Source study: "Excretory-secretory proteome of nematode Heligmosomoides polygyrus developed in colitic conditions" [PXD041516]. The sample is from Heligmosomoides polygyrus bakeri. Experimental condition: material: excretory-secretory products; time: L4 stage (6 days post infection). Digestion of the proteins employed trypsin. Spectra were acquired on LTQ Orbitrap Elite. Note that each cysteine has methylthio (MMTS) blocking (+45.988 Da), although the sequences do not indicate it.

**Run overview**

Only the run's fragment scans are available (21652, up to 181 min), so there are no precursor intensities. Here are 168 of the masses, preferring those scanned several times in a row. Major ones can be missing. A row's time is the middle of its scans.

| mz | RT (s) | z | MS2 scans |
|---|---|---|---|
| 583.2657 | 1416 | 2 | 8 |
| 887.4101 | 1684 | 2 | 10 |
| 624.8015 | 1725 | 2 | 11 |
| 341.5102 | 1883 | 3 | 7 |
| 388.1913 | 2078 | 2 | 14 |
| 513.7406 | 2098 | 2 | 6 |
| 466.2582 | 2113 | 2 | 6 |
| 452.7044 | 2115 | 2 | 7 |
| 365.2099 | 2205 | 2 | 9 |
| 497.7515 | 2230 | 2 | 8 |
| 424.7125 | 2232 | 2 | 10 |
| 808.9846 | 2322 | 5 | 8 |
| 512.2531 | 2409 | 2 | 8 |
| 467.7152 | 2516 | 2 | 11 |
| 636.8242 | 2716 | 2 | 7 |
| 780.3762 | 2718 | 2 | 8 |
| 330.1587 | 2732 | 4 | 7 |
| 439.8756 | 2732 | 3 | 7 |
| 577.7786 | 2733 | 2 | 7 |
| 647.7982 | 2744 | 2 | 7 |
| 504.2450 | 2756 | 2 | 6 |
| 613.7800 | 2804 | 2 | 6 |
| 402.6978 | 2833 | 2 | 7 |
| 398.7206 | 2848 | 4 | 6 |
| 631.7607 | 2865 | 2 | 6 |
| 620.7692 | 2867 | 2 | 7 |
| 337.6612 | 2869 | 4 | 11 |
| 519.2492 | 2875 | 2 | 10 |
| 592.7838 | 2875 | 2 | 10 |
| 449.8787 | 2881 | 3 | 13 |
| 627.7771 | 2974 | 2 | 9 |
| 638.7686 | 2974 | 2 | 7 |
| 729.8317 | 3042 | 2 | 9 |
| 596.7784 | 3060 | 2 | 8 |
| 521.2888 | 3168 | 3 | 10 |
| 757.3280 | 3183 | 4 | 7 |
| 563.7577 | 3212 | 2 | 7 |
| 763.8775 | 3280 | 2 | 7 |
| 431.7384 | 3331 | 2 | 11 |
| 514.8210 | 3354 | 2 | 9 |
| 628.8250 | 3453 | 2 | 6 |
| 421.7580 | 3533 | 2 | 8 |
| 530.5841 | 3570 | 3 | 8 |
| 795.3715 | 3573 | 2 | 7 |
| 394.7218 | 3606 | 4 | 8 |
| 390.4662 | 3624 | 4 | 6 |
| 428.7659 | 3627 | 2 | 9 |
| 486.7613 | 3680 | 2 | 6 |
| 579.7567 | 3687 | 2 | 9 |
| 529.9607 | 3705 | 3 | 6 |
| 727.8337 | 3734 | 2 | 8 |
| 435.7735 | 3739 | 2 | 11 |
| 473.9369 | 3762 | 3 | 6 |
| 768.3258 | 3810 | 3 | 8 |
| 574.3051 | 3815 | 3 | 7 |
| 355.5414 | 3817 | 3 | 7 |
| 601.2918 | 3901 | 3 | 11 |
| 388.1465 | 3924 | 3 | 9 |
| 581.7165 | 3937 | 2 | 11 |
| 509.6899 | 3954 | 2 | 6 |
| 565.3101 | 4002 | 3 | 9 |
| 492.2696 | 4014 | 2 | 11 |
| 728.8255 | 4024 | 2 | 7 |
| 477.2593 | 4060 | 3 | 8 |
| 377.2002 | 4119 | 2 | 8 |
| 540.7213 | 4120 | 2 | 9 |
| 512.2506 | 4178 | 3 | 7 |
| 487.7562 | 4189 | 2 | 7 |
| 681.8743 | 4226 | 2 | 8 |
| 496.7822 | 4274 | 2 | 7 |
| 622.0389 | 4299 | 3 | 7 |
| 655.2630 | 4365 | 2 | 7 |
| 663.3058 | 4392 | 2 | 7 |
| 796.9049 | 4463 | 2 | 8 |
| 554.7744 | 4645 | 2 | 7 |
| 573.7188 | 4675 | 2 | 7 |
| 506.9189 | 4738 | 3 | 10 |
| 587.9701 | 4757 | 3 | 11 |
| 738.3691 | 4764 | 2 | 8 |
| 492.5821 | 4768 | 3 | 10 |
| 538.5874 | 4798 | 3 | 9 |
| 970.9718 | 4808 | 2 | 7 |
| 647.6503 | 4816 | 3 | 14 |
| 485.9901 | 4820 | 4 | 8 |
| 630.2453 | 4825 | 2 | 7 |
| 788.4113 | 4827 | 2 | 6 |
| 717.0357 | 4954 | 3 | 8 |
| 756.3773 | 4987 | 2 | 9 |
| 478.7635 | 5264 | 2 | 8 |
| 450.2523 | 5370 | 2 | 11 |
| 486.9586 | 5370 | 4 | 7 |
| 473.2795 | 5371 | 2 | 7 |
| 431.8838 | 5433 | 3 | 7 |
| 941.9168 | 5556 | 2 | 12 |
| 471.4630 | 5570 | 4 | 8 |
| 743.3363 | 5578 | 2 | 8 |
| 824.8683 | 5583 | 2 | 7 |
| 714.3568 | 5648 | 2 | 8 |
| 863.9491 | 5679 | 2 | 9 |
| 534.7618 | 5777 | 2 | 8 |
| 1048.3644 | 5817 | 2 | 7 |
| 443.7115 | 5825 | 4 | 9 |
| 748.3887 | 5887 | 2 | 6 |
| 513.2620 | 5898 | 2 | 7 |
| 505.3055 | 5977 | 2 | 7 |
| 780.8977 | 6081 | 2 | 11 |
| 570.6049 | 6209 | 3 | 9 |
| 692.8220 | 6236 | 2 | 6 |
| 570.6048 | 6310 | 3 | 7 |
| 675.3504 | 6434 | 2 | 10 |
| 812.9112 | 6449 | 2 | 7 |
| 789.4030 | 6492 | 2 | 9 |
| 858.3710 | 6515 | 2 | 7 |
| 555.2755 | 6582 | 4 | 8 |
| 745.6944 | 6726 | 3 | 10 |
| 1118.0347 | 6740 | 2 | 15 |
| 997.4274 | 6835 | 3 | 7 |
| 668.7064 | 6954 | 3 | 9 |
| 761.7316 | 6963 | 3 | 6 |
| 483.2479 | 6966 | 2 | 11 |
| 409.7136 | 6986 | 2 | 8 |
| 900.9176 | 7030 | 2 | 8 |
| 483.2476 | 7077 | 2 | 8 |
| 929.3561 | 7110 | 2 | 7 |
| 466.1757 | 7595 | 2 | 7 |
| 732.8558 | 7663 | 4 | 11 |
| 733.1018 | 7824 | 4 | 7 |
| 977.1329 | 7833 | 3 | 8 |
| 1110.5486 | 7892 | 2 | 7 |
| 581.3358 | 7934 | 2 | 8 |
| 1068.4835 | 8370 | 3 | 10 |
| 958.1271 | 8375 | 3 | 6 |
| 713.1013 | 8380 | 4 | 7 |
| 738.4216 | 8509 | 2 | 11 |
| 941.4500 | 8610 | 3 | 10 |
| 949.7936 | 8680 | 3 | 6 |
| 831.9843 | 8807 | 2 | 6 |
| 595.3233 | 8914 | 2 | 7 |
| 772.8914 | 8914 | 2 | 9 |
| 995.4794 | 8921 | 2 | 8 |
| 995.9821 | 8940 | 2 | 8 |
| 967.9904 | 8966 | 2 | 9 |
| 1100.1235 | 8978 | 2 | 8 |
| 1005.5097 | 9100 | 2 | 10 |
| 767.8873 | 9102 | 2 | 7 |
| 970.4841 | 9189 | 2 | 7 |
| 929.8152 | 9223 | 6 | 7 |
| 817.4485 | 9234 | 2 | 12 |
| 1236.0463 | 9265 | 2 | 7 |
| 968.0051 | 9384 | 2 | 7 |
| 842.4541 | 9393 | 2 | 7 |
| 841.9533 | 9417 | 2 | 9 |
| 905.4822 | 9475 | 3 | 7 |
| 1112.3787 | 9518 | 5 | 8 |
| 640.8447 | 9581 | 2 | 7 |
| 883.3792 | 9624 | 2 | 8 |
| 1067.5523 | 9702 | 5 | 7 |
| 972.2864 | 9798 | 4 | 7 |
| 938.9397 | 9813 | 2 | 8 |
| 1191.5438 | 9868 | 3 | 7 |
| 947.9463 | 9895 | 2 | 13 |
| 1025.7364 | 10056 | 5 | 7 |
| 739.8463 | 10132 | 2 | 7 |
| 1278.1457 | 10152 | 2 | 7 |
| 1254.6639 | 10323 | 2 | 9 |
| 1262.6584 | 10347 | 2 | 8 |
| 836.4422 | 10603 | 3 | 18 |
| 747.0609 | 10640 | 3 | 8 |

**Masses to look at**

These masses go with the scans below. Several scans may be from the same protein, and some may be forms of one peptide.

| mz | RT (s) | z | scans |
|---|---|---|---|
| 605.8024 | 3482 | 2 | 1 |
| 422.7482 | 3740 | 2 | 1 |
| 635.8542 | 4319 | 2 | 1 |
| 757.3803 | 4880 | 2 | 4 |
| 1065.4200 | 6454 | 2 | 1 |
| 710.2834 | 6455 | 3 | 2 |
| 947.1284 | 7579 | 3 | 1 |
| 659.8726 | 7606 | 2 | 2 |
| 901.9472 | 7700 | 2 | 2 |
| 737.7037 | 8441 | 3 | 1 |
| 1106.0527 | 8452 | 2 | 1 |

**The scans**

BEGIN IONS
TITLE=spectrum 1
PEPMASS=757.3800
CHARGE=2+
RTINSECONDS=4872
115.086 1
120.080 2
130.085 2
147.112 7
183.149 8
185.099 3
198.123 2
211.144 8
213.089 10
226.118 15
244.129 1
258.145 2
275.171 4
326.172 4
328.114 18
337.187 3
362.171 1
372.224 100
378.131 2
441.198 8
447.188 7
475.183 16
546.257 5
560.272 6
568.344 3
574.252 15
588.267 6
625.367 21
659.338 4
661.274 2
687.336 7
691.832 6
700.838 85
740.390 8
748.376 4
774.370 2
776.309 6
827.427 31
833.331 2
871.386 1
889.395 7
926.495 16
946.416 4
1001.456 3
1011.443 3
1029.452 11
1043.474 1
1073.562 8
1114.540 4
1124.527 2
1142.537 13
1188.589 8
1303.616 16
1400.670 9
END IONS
Shortlist: {"IPDDFVSDGPVPQK": 0.99}
From: Transthyretin-like family protein (HPBE_LOCUS18023, A0A183G854)
Labelled peaks:
372.224	y3
700.838	y13²⁺
827.427	y8
625.367	y6
328.114	int. PDD
475.183	int. PDDF
1303.616	y12
926.495	y9
226.118	int. PQ
574.252	int. PDDFV
1142.537	b11
213.089	int. PD
1400.670	y13
183.149	a2
441.198	b4
1188.589	y11
740.390	y7
211.144	b2
1073.562	y10
889.395	b8
687.336	b6
147.112	y1
588.267	b5
691.832	y13-H2O²⁺
560.272	a5
275.171	y2
748.376	precursor-H2O²⁺
1114.540	a11
659.338	a6
946.416	b9
326.172	b3
568.344	y5
258.145	y2-NH3
378.131	int. DDF
198.123	int. PQ-CO
130.085	y1-NH3
120.080	F immonium
1124.527	b11-H2O
774.370	b7
1043.474	b10
362.171	int. DFV
871.386	b8-H2O

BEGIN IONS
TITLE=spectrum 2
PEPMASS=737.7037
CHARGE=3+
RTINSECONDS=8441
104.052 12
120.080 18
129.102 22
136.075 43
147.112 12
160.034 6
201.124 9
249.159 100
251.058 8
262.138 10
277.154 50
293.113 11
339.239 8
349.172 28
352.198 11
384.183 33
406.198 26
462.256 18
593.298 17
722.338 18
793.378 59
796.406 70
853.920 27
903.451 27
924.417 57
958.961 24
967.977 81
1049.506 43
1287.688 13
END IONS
Shortlist: {"LYEVDPLKDTLMAEMLSDK": 0.99}
From: Transthyretin-like family protein (HPBE_LOCUS18023, A0A183G854)
Labelled peaks:
249.159	a2
967.977	y17²⁺
796.406	y14²⁺
793.378	y7
924.417	y8
277.154	b2
136.075	Y immonium
1049.506	y18²⁺
349.172	y3
903.451	y16²⁺
853.920	y15²⁺
406.198	b3
129.102	y1-H2O
722.338	y6
462.256	y4
593.298	y5
1287.688	b11
104.052	M immonium
147.112	y1
293.113	int. YE
262.138	y2
201.124	int. LS
339.239	int. PLK

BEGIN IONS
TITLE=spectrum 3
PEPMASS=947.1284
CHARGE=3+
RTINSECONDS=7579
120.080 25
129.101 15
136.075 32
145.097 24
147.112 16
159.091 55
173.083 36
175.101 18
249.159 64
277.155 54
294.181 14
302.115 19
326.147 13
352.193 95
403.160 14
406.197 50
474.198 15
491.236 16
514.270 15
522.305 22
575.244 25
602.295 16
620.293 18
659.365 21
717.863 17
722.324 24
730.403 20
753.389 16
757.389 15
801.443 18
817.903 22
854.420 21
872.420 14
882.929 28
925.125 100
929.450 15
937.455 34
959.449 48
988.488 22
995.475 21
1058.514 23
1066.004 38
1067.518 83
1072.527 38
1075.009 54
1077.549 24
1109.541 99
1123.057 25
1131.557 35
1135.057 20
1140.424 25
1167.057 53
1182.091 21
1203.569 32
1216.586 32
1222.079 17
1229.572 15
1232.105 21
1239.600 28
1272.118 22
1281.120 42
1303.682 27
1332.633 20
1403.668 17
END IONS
Shortlist: {"LYEVDP[Oxidation]LKDTLMAEMLSDKDGYFK selected as M+2": 0.60, "LYEVDPLKDTLM[Oxidation]AEMLSDKDGYFK selected as M+2": 0.40}
The site of the modification is ambiguous.
From: Transthyretin-like family protein (HPBE_LOCUS18023, A0A183G854)
Labelled peaks (first sequence):
1109.541	y19²⁺
249.159	a2
277.155	b2
1167.057	y20²⁺
406.197	b3
959.449	y8
1281.120	y22²⁺
1072.527	y9
136.075	Y immonium
1216.586	y21²⁺
1203.569	y10
1303.682	b11
120.080	F immonium
1272.118	y22-H2O²⁺
817.903	b14²⁺
1332.633	y11
620.293	b5
1403.668	y12
717.863	b12²⁺
753.389	b13²⁺
602.295	y10²⁺
147.112	y1
129.101	y1-H2O
757.389	y6
514.270	y4
294.181	y2
872.420	y7

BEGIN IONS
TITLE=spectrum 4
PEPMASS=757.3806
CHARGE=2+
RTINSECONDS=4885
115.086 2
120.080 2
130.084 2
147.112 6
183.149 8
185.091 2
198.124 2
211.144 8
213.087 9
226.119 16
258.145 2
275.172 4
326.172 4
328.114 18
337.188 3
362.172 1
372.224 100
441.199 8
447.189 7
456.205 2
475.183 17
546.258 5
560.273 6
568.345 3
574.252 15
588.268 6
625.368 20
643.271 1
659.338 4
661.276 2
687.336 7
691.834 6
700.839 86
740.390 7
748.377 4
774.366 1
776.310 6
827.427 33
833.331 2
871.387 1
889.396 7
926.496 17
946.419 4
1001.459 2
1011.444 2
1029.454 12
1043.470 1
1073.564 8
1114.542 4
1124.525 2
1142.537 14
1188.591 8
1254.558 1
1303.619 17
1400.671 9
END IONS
Same precursor as scan 1 and at about the same time. The peaks in common include scan 1's y7, y8, y9, y10, y11, y12, y13 and y13²⁺.
Shortlist: {"IPDDFVSDGPVPQK": 0.99}
From: Transthyretin-like family protein (HPBE_LOCUS18023, A0A183G854)
Labelled peaks:
372.224	y3
700.839	y13²⁺
827.427	y8
625.368	y6
328.114	int. PDD
926.496	y9
1303.619	y12
475.183	int. PDDF
226.119	int. PQ
574.252	int. PDDFV
1142.537	b11
213.087	int. PD
1400.671	y13
1073.564	y10
1188.591	y11
183.149	a2
441.199	b4
211.144	b2
687.336	b6
740.390	y7
889.396	b8
147.112	y1
588.268	b5
560.273	a5
691.834	y13-H2O²⁺
1114.542	a11
275.172	y2
326.172	b3
748.377	precursor-H2O²⁺
946.419	b9
659.338	a6
568.345	y5
185.091	int. PD-CO
258.145	y2-NH3
198.124	int. PQ-CO
1124.525	b11-H2O
120.080	F immonium
774.366	b7
1043.470	b10
362.172	int. DFV
871.387	b8-H2O

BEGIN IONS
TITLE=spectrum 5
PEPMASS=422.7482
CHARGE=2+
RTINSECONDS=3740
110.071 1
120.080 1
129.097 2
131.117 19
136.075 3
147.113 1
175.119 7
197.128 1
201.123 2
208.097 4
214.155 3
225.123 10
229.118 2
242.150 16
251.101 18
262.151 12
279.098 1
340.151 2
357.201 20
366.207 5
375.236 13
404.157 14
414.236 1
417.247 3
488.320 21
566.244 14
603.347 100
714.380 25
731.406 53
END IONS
Shortlist: {"IQDLLSR": 0.99}
From: SERPIN domain-containing protein (HPBE_LOCUS6112, A0A183FH93)
Labelled peaks:
603.347	y5
731.406	y6
714.380	y6-NH3
488.320	y4
357.201	y6-H2O²⁺
242.150	b2
375.236	y3
262.151	y2
225.123	b2-NH3
175.119	y1
366.207	y6²⁺
214.155	a2
340.151	b3-NH3
229.118	int. DL
201.123	int. LS
414.236	precursor-NH3²⁺

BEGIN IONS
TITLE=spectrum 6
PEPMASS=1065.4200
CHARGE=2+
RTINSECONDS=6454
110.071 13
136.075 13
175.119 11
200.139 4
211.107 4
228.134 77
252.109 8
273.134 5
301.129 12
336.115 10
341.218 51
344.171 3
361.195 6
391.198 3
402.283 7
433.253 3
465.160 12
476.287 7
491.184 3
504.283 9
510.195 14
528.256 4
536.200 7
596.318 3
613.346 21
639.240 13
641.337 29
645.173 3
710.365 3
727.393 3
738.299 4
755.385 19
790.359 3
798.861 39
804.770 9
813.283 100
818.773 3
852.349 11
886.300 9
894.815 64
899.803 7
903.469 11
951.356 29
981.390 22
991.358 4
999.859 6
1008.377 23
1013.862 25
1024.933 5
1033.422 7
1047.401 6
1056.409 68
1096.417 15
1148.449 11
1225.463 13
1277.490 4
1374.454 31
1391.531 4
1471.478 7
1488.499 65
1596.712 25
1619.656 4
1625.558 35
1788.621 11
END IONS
Shortlist: {"LNIYHNCEDENVECWR selected as M+1": 0.99}
From: Transthyretin-like family protein (HPBE_LOCUS18023, A0A183G854)
Labelled peaks:
813.283	y12²⁺
228.134	b2
1056.409	precursor-NH3²⁺
1488.499	y11
894.815	y13²⁺
341.218	b3
1625.558	y12
1374.454	y10
641.337	b5
951.356	y14²⁺
1008.377	y15²⁺
981.390	y7
613.346	a5
755.385	b6
1096.417	y8
510.195	y3
110.071	H immonium
639.240	y4
1225.463	y9
136.075	Y immonium
301.129	int. YH
175.119	y1
1788.621	y13
1148.449	b9
852.349	y6
886.300	y13-NH3²⁺
804.770	y12-NH3²⁺
504.283	b4
252.109	int. HN
476.287	a4
1033.422	b8
1471.478	y11-NH3
361.195	y2
999.859	y15-NH3²⁺
273.134	int. YH-CO
1391.531	b11
1619.656	b13
200.139	a2
738.299	y5
528.256	int. NIYH
1277.490	b10
211.107	b2-NH3
391.198	int. NIY
344.171	y2-NH3

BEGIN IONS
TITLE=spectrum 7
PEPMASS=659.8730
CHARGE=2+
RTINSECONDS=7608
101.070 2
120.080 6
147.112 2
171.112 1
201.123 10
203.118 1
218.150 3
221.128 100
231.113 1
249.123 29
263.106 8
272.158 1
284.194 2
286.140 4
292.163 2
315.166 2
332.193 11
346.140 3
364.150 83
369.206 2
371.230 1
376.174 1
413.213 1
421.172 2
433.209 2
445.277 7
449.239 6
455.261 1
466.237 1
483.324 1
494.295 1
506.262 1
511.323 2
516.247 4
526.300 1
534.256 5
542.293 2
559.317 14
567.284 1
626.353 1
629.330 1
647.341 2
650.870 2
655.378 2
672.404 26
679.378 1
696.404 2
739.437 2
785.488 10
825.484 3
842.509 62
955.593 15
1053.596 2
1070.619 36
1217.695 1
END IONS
Shortlist: {"TFDIGILNLNAK": 0.99}
From: Transthyretin-like family protein (HPBE_LOCUS18023, A0A183G854)
Labelled peaks:
221.128	a2
364.150	b3
842.509	y8
1070.619	y10
249.123	b2
672.404	y6
955.593	y9
559.317	y5
332.193	y3
201.123	y2-NH3
785.488	y7
445.277	y4
120.080	F immonium
534.256	b5
286.140	int. DIG
516.247	b5-H2O
346.140	b3-H2O
218.150	y2
825.484	y8-NH3
315.166	y3-NH3
1053.596	y10-NH3
542.293	y5-NH3
147.112	y1
647.341	b6
433.209	int. FDIG
650.870	precursor-H2O²⁺
655.378	y6-NH3
629.330	b6-H2O
413.213	int. NLNA
455.261	int. LNLN
231.113	b2-H2O
506.262	a5
1217.695	y11
171.112	int. IG

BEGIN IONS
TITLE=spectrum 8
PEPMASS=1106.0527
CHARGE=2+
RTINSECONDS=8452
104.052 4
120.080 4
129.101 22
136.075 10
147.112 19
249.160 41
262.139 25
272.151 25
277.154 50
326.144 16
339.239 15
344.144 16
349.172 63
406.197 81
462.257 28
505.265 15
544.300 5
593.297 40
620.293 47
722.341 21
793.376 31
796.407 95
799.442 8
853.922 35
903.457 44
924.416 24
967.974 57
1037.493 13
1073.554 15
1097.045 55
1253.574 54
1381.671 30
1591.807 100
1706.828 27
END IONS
The same neutral mass as scan 2, at another charge and at about the same time. The peaks in common include that scan's y5, y6, y7, y8, y14²⁺, y15²⁺, y16²⁺ and y17²⁺.
Shortlist: {"LYEVDPLKDTLMAEMLSDK": 0.99}
From: Transthyretin-like family protein (HPBE_LOCUS18023, A0A183G854)
Labelled peaks:
1591.807	y14
796.407	y14²⁺
406.197	b3
349.172	y3
967.974	y17²⁺
1097.045	precursor-H2O²⁺
1253.574	y11
277.154	b2
620.293	b5
903.457	y16²⁺
249.160	a2
593.297	y5
853.922	y15²⁺
793.376	y7
1381.671	y12
462.257	y4
1706.828	y15
262.139	y2
924.416	y8
129.101	y1-H2O
722.341	y6
147.112	y1
344.144	int. EVD
505.265	b4
339.239	int. PLK
1073.554	b9
1037.493	y9
136.075	Y immonium
104.052	M immonium

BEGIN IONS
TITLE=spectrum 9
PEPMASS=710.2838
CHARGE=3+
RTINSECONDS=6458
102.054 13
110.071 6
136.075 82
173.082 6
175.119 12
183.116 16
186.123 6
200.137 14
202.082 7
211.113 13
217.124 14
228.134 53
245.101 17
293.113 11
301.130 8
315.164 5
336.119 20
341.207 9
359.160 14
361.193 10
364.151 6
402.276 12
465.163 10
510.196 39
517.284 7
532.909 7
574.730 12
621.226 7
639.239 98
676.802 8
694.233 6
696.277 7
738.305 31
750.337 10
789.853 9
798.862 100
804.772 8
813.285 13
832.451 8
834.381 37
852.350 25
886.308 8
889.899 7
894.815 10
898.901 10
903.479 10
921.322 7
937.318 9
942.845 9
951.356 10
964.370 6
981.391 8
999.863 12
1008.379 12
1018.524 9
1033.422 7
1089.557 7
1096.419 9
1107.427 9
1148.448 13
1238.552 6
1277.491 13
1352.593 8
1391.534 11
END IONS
Shortlist: {"LNIYHNCEDENVECWR": 0.99}
From: Transthyretin-like family protein (HPBE_LOCUS18023, A0A183G854)
Labelled peaks:
639.239	y4
136.075	Y immonium
228.134	b2
510.196	y3
738.305	y5
852.350	y6
200.137	a2
102.054	E immonium
1277.491	b10
1148.448	b9
813.285	y12²⁺
175.119	y1
574.730	b9²⁺
1008.379	y15²⁺
999.863	y15-NH3²⁺
1391.534	b11
951.356	y14²⁺
894.815	y13²⁺
1096.419	y8
942.845	y14-NH3²⁺
804.772	y12-NH3²⁺
301.130	int. YH
886.308	y13-NH3²⁺
981.391	y7
1033.422	b8
621.226	y4-H2O
696.277	b11²⁺
110.071	H immonium
964.370	y7-NH3

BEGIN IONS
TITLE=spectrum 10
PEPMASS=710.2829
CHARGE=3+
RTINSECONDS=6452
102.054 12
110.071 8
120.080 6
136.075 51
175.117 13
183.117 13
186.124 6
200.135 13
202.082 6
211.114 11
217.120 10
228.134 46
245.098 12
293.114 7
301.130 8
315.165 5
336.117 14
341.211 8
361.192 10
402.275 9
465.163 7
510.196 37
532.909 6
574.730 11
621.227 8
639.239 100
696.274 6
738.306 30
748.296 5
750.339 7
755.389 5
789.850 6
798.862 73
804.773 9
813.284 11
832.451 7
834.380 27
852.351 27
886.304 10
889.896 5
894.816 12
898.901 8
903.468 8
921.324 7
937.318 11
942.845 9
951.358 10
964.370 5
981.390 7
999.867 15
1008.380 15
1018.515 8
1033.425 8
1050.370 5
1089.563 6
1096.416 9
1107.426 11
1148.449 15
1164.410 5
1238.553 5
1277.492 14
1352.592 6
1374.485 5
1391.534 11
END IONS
Same precursor as scan 9 and at about the same time. The peaks in common include scan 9's y5, y6, y7, y8, y12²⁺, y13²⁺, y14²⁺ and y15²⁺.
Shortlist: {"LNIYHNCEDENVECWR": 0.99}
From: Transthyretin-like family protein (HPBE_LOCUS18023, A0A183G854)
Labelled peaks:
639.239	y4
136.075	Y immonium
228.134	b2
510.196	y3
738.306	y5
852.351	y6
999.867	y15-NH3²⁺
1148.449	b9
1008.380	y15²⁺
1277.492	b10
175.117	y1
102.054	E immonium
894.816	y13²⁺
1391.534	b11
813.284	y12²⁺
574.730	b9²⁺
951.358	y14²⁺
886.304	y13-NH3²⁺
1096.416	y8
942.845	y14-NH3²⁺
804.773	y12-NH3²⁺
621.227	y4-H2O
301.130	int. YH
1033.425	b8
110.071	H immonium
981.390	y7
696.274	b11²⁺
755.389	b6
964.370	y7-NH3

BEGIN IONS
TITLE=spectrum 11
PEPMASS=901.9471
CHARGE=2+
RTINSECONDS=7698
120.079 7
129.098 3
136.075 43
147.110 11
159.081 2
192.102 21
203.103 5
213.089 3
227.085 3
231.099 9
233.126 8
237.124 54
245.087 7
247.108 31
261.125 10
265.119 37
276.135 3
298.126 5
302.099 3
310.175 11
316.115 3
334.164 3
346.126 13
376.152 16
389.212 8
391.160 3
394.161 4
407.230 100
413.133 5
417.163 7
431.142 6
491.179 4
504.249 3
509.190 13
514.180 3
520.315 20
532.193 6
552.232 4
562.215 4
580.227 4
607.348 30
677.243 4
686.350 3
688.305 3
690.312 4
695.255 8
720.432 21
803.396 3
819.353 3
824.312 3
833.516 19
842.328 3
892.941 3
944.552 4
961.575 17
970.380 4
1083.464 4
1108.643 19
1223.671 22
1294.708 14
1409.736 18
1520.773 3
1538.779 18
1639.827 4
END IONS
Shortlist: {"YTEDADFQLLSLPYK": 0.99}
From: SERPIN domain-containing protein (HPBE_LOCUS6112, A0A183FH93)
Labelled peaks:
407.230	y3
237.124	a2
136.075	Y immonium
265.119	b2
247.108	b2-H2O
607.348	y5
1223.671	y10
720.432	y6
520.315	y4
833.516	y7
1108.643	y9
1409.736	y12
1538.779	y13
961.575	y8
376.152	b3-H2O
1294.708	y11
346.126	int. TED
509.190	b4
310.175	y2
261.125	int. PY
231.099	int. TE
695.255	b6
417.163	int. TEDA
120.079	F immonium
431.142	int. EDAD
203.103	int. TE-CO
677.243	b6-H2O
1639.827	y14
580.227	b5
944.552	y8-NH3
552.232	a5
562.215	b5-H2O
394.161	b3
1083.464	b9
491.179	b4-H2O
970.380	b8
892.941	precursor-H2O²⁺
276.135	int. FQ
391.160	int. DFQ
504.249	int. DFQL
213.089	int. TE-H2O
316.115	int. EDA
302.099	int. DAD
824.312	b7-H2O
1520.773	y13-H2O
842.328	b7

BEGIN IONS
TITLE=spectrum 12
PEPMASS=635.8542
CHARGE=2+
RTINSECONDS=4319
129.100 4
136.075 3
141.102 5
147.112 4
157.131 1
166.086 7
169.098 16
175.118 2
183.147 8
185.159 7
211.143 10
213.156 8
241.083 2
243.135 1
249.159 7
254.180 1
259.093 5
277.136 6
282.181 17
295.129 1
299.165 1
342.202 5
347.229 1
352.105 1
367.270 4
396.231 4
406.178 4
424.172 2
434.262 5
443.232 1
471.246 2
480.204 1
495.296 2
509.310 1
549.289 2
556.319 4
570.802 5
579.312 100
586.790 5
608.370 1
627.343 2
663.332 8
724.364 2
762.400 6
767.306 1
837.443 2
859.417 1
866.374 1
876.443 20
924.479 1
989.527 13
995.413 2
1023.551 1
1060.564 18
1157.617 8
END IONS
Shortlist: unknown

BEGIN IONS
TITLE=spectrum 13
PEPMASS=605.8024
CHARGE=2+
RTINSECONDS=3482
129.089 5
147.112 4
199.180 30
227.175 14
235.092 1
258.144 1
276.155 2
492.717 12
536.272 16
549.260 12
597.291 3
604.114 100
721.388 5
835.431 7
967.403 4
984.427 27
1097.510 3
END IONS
Shortlist: {"LLCNGKPYEK": 0.99}
From: Transthyretin-like family protein (HPBE_LOCUS18023, A0A183G854)
Labelled peaks:
199.180	a2
984.427	y8
536.272	y4
227.175	b2
549.260	y9²⁺
492.717	y8²⁺
835.431	y7
721.388	y6
147.112	y1
967.403	y8-NH3
1097.510	y9
597.291	precursor-NH3²⁺
276.155	y2
258.144	y2-H2O

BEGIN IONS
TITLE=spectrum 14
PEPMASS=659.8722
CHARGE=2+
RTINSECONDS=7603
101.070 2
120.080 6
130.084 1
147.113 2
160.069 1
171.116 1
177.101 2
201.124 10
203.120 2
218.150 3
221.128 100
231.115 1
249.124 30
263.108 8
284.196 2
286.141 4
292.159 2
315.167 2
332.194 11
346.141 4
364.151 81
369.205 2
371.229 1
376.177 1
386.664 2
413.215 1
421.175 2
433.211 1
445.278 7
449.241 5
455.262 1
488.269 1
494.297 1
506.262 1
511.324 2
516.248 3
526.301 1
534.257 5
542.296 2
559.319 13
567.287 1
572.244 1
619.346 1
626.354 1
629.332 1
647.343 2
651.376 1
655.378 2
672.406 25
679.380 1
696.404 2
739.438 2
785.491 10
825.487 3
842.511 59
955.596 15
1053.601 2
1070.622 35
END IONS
The same precursor as scan 7 and at about the same time. The peaks in common include scan 7's y3, y4, y5, y6, y7, y8, y9 and y10.
Shortlist: {"TFDIGILNLNAK": 0.99}
From: Transthyretin-like family protein (HPBE_LOCUS18023, A0A183G854)
Labelled peaks:
221.128	a2
364.151	b3
842.511	y8
1070.622	y10
249.124	b2
672.406	y6
955.596	y9
559.319	y5
332.194	y3
201.124	y2-NH3
785.491	y7
445.278	y4
120.080	F immonium
534.257	b5
286.141	int. DIG
346.141	b3-H2O
516.248	b5-H2O
218.150	y2
825.487	y8-NH3
284.196	int. IGI
315.167	y3-NH3
147.113	y1
1053.601	y10-NH3
542.296	y5-NH3
647.343	b6
655.378	y6-NH3
629.332	b6-H2O
433.211	int. FDIG
413.215	int. NLNA
231.115	b2-H2O
506.262	a5
619.346	a6
455.262	int. LNLN
130.084	y1-NH3

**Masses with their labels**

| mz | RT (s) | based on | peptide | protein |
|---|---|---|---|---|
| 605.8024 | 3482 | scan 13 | LLCNGKPYEK | Transthyretin-like family protein (A0A183G854) |
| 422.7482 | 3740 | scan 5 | IQDLLSR | SERPIN domain-containing protein (A0A183FH93) |
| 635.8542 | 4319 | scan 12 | not assigned | - |
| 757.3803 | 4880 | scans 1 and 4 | IPDDFVSDGPVPQK | Transthyretin-like family protein (A0A183G854) |
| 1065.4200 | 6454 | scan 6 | LNIYHNCEDENVECWR selected as M+1 | Transthyretin-like family protein (A0A183G854) |
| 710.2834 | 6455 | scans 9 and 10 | LNIYHNCEDENVECWR | Transthyretin-like family protein (A0A183G854) |
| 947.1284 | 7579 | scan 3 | LYEVDP[Oxidation]LKDTLMAEMLSDKDGYFK selected as M+2 (site uncertain) | Transthyretin-like family protein (A0A183G854) |
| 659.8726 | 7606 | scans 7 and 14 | TFDIGILNLNAK | Transthyretin-like family protein (A0A183G854) |
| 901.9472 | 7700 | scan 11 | YTEDADFQLLSLPYK | SERPIN domain-containing protein (A0A183FH93) |
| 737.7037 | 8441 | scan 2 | LYEVDPLKDTLMAEMLSDK | Transthyretin-like family protein (A0A183G854) |
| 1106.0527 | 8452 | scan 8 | LYEVDPLKDTLMAEMLSDK | Transthyretin-like family protein (A0A183G854) |

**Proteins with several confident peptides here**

- Scans 1, 2, 3, 4, 6, 7, 8, 9, 10, 13 and 14: 6 peptides of Transthyretin-like family protein (HPBE_LOCUS18023, A0A183G854). These scans cover residues 33-42, 47-70, 85-100 and 106-131 of its 141 residues.
- Scans 5 and 11: 2 peptides of SERPIN domain-containing protein (HPBE_LOCUS6112, A0A183FH93). These scans cover residues 170-184 and 213-219 of its 334 residues.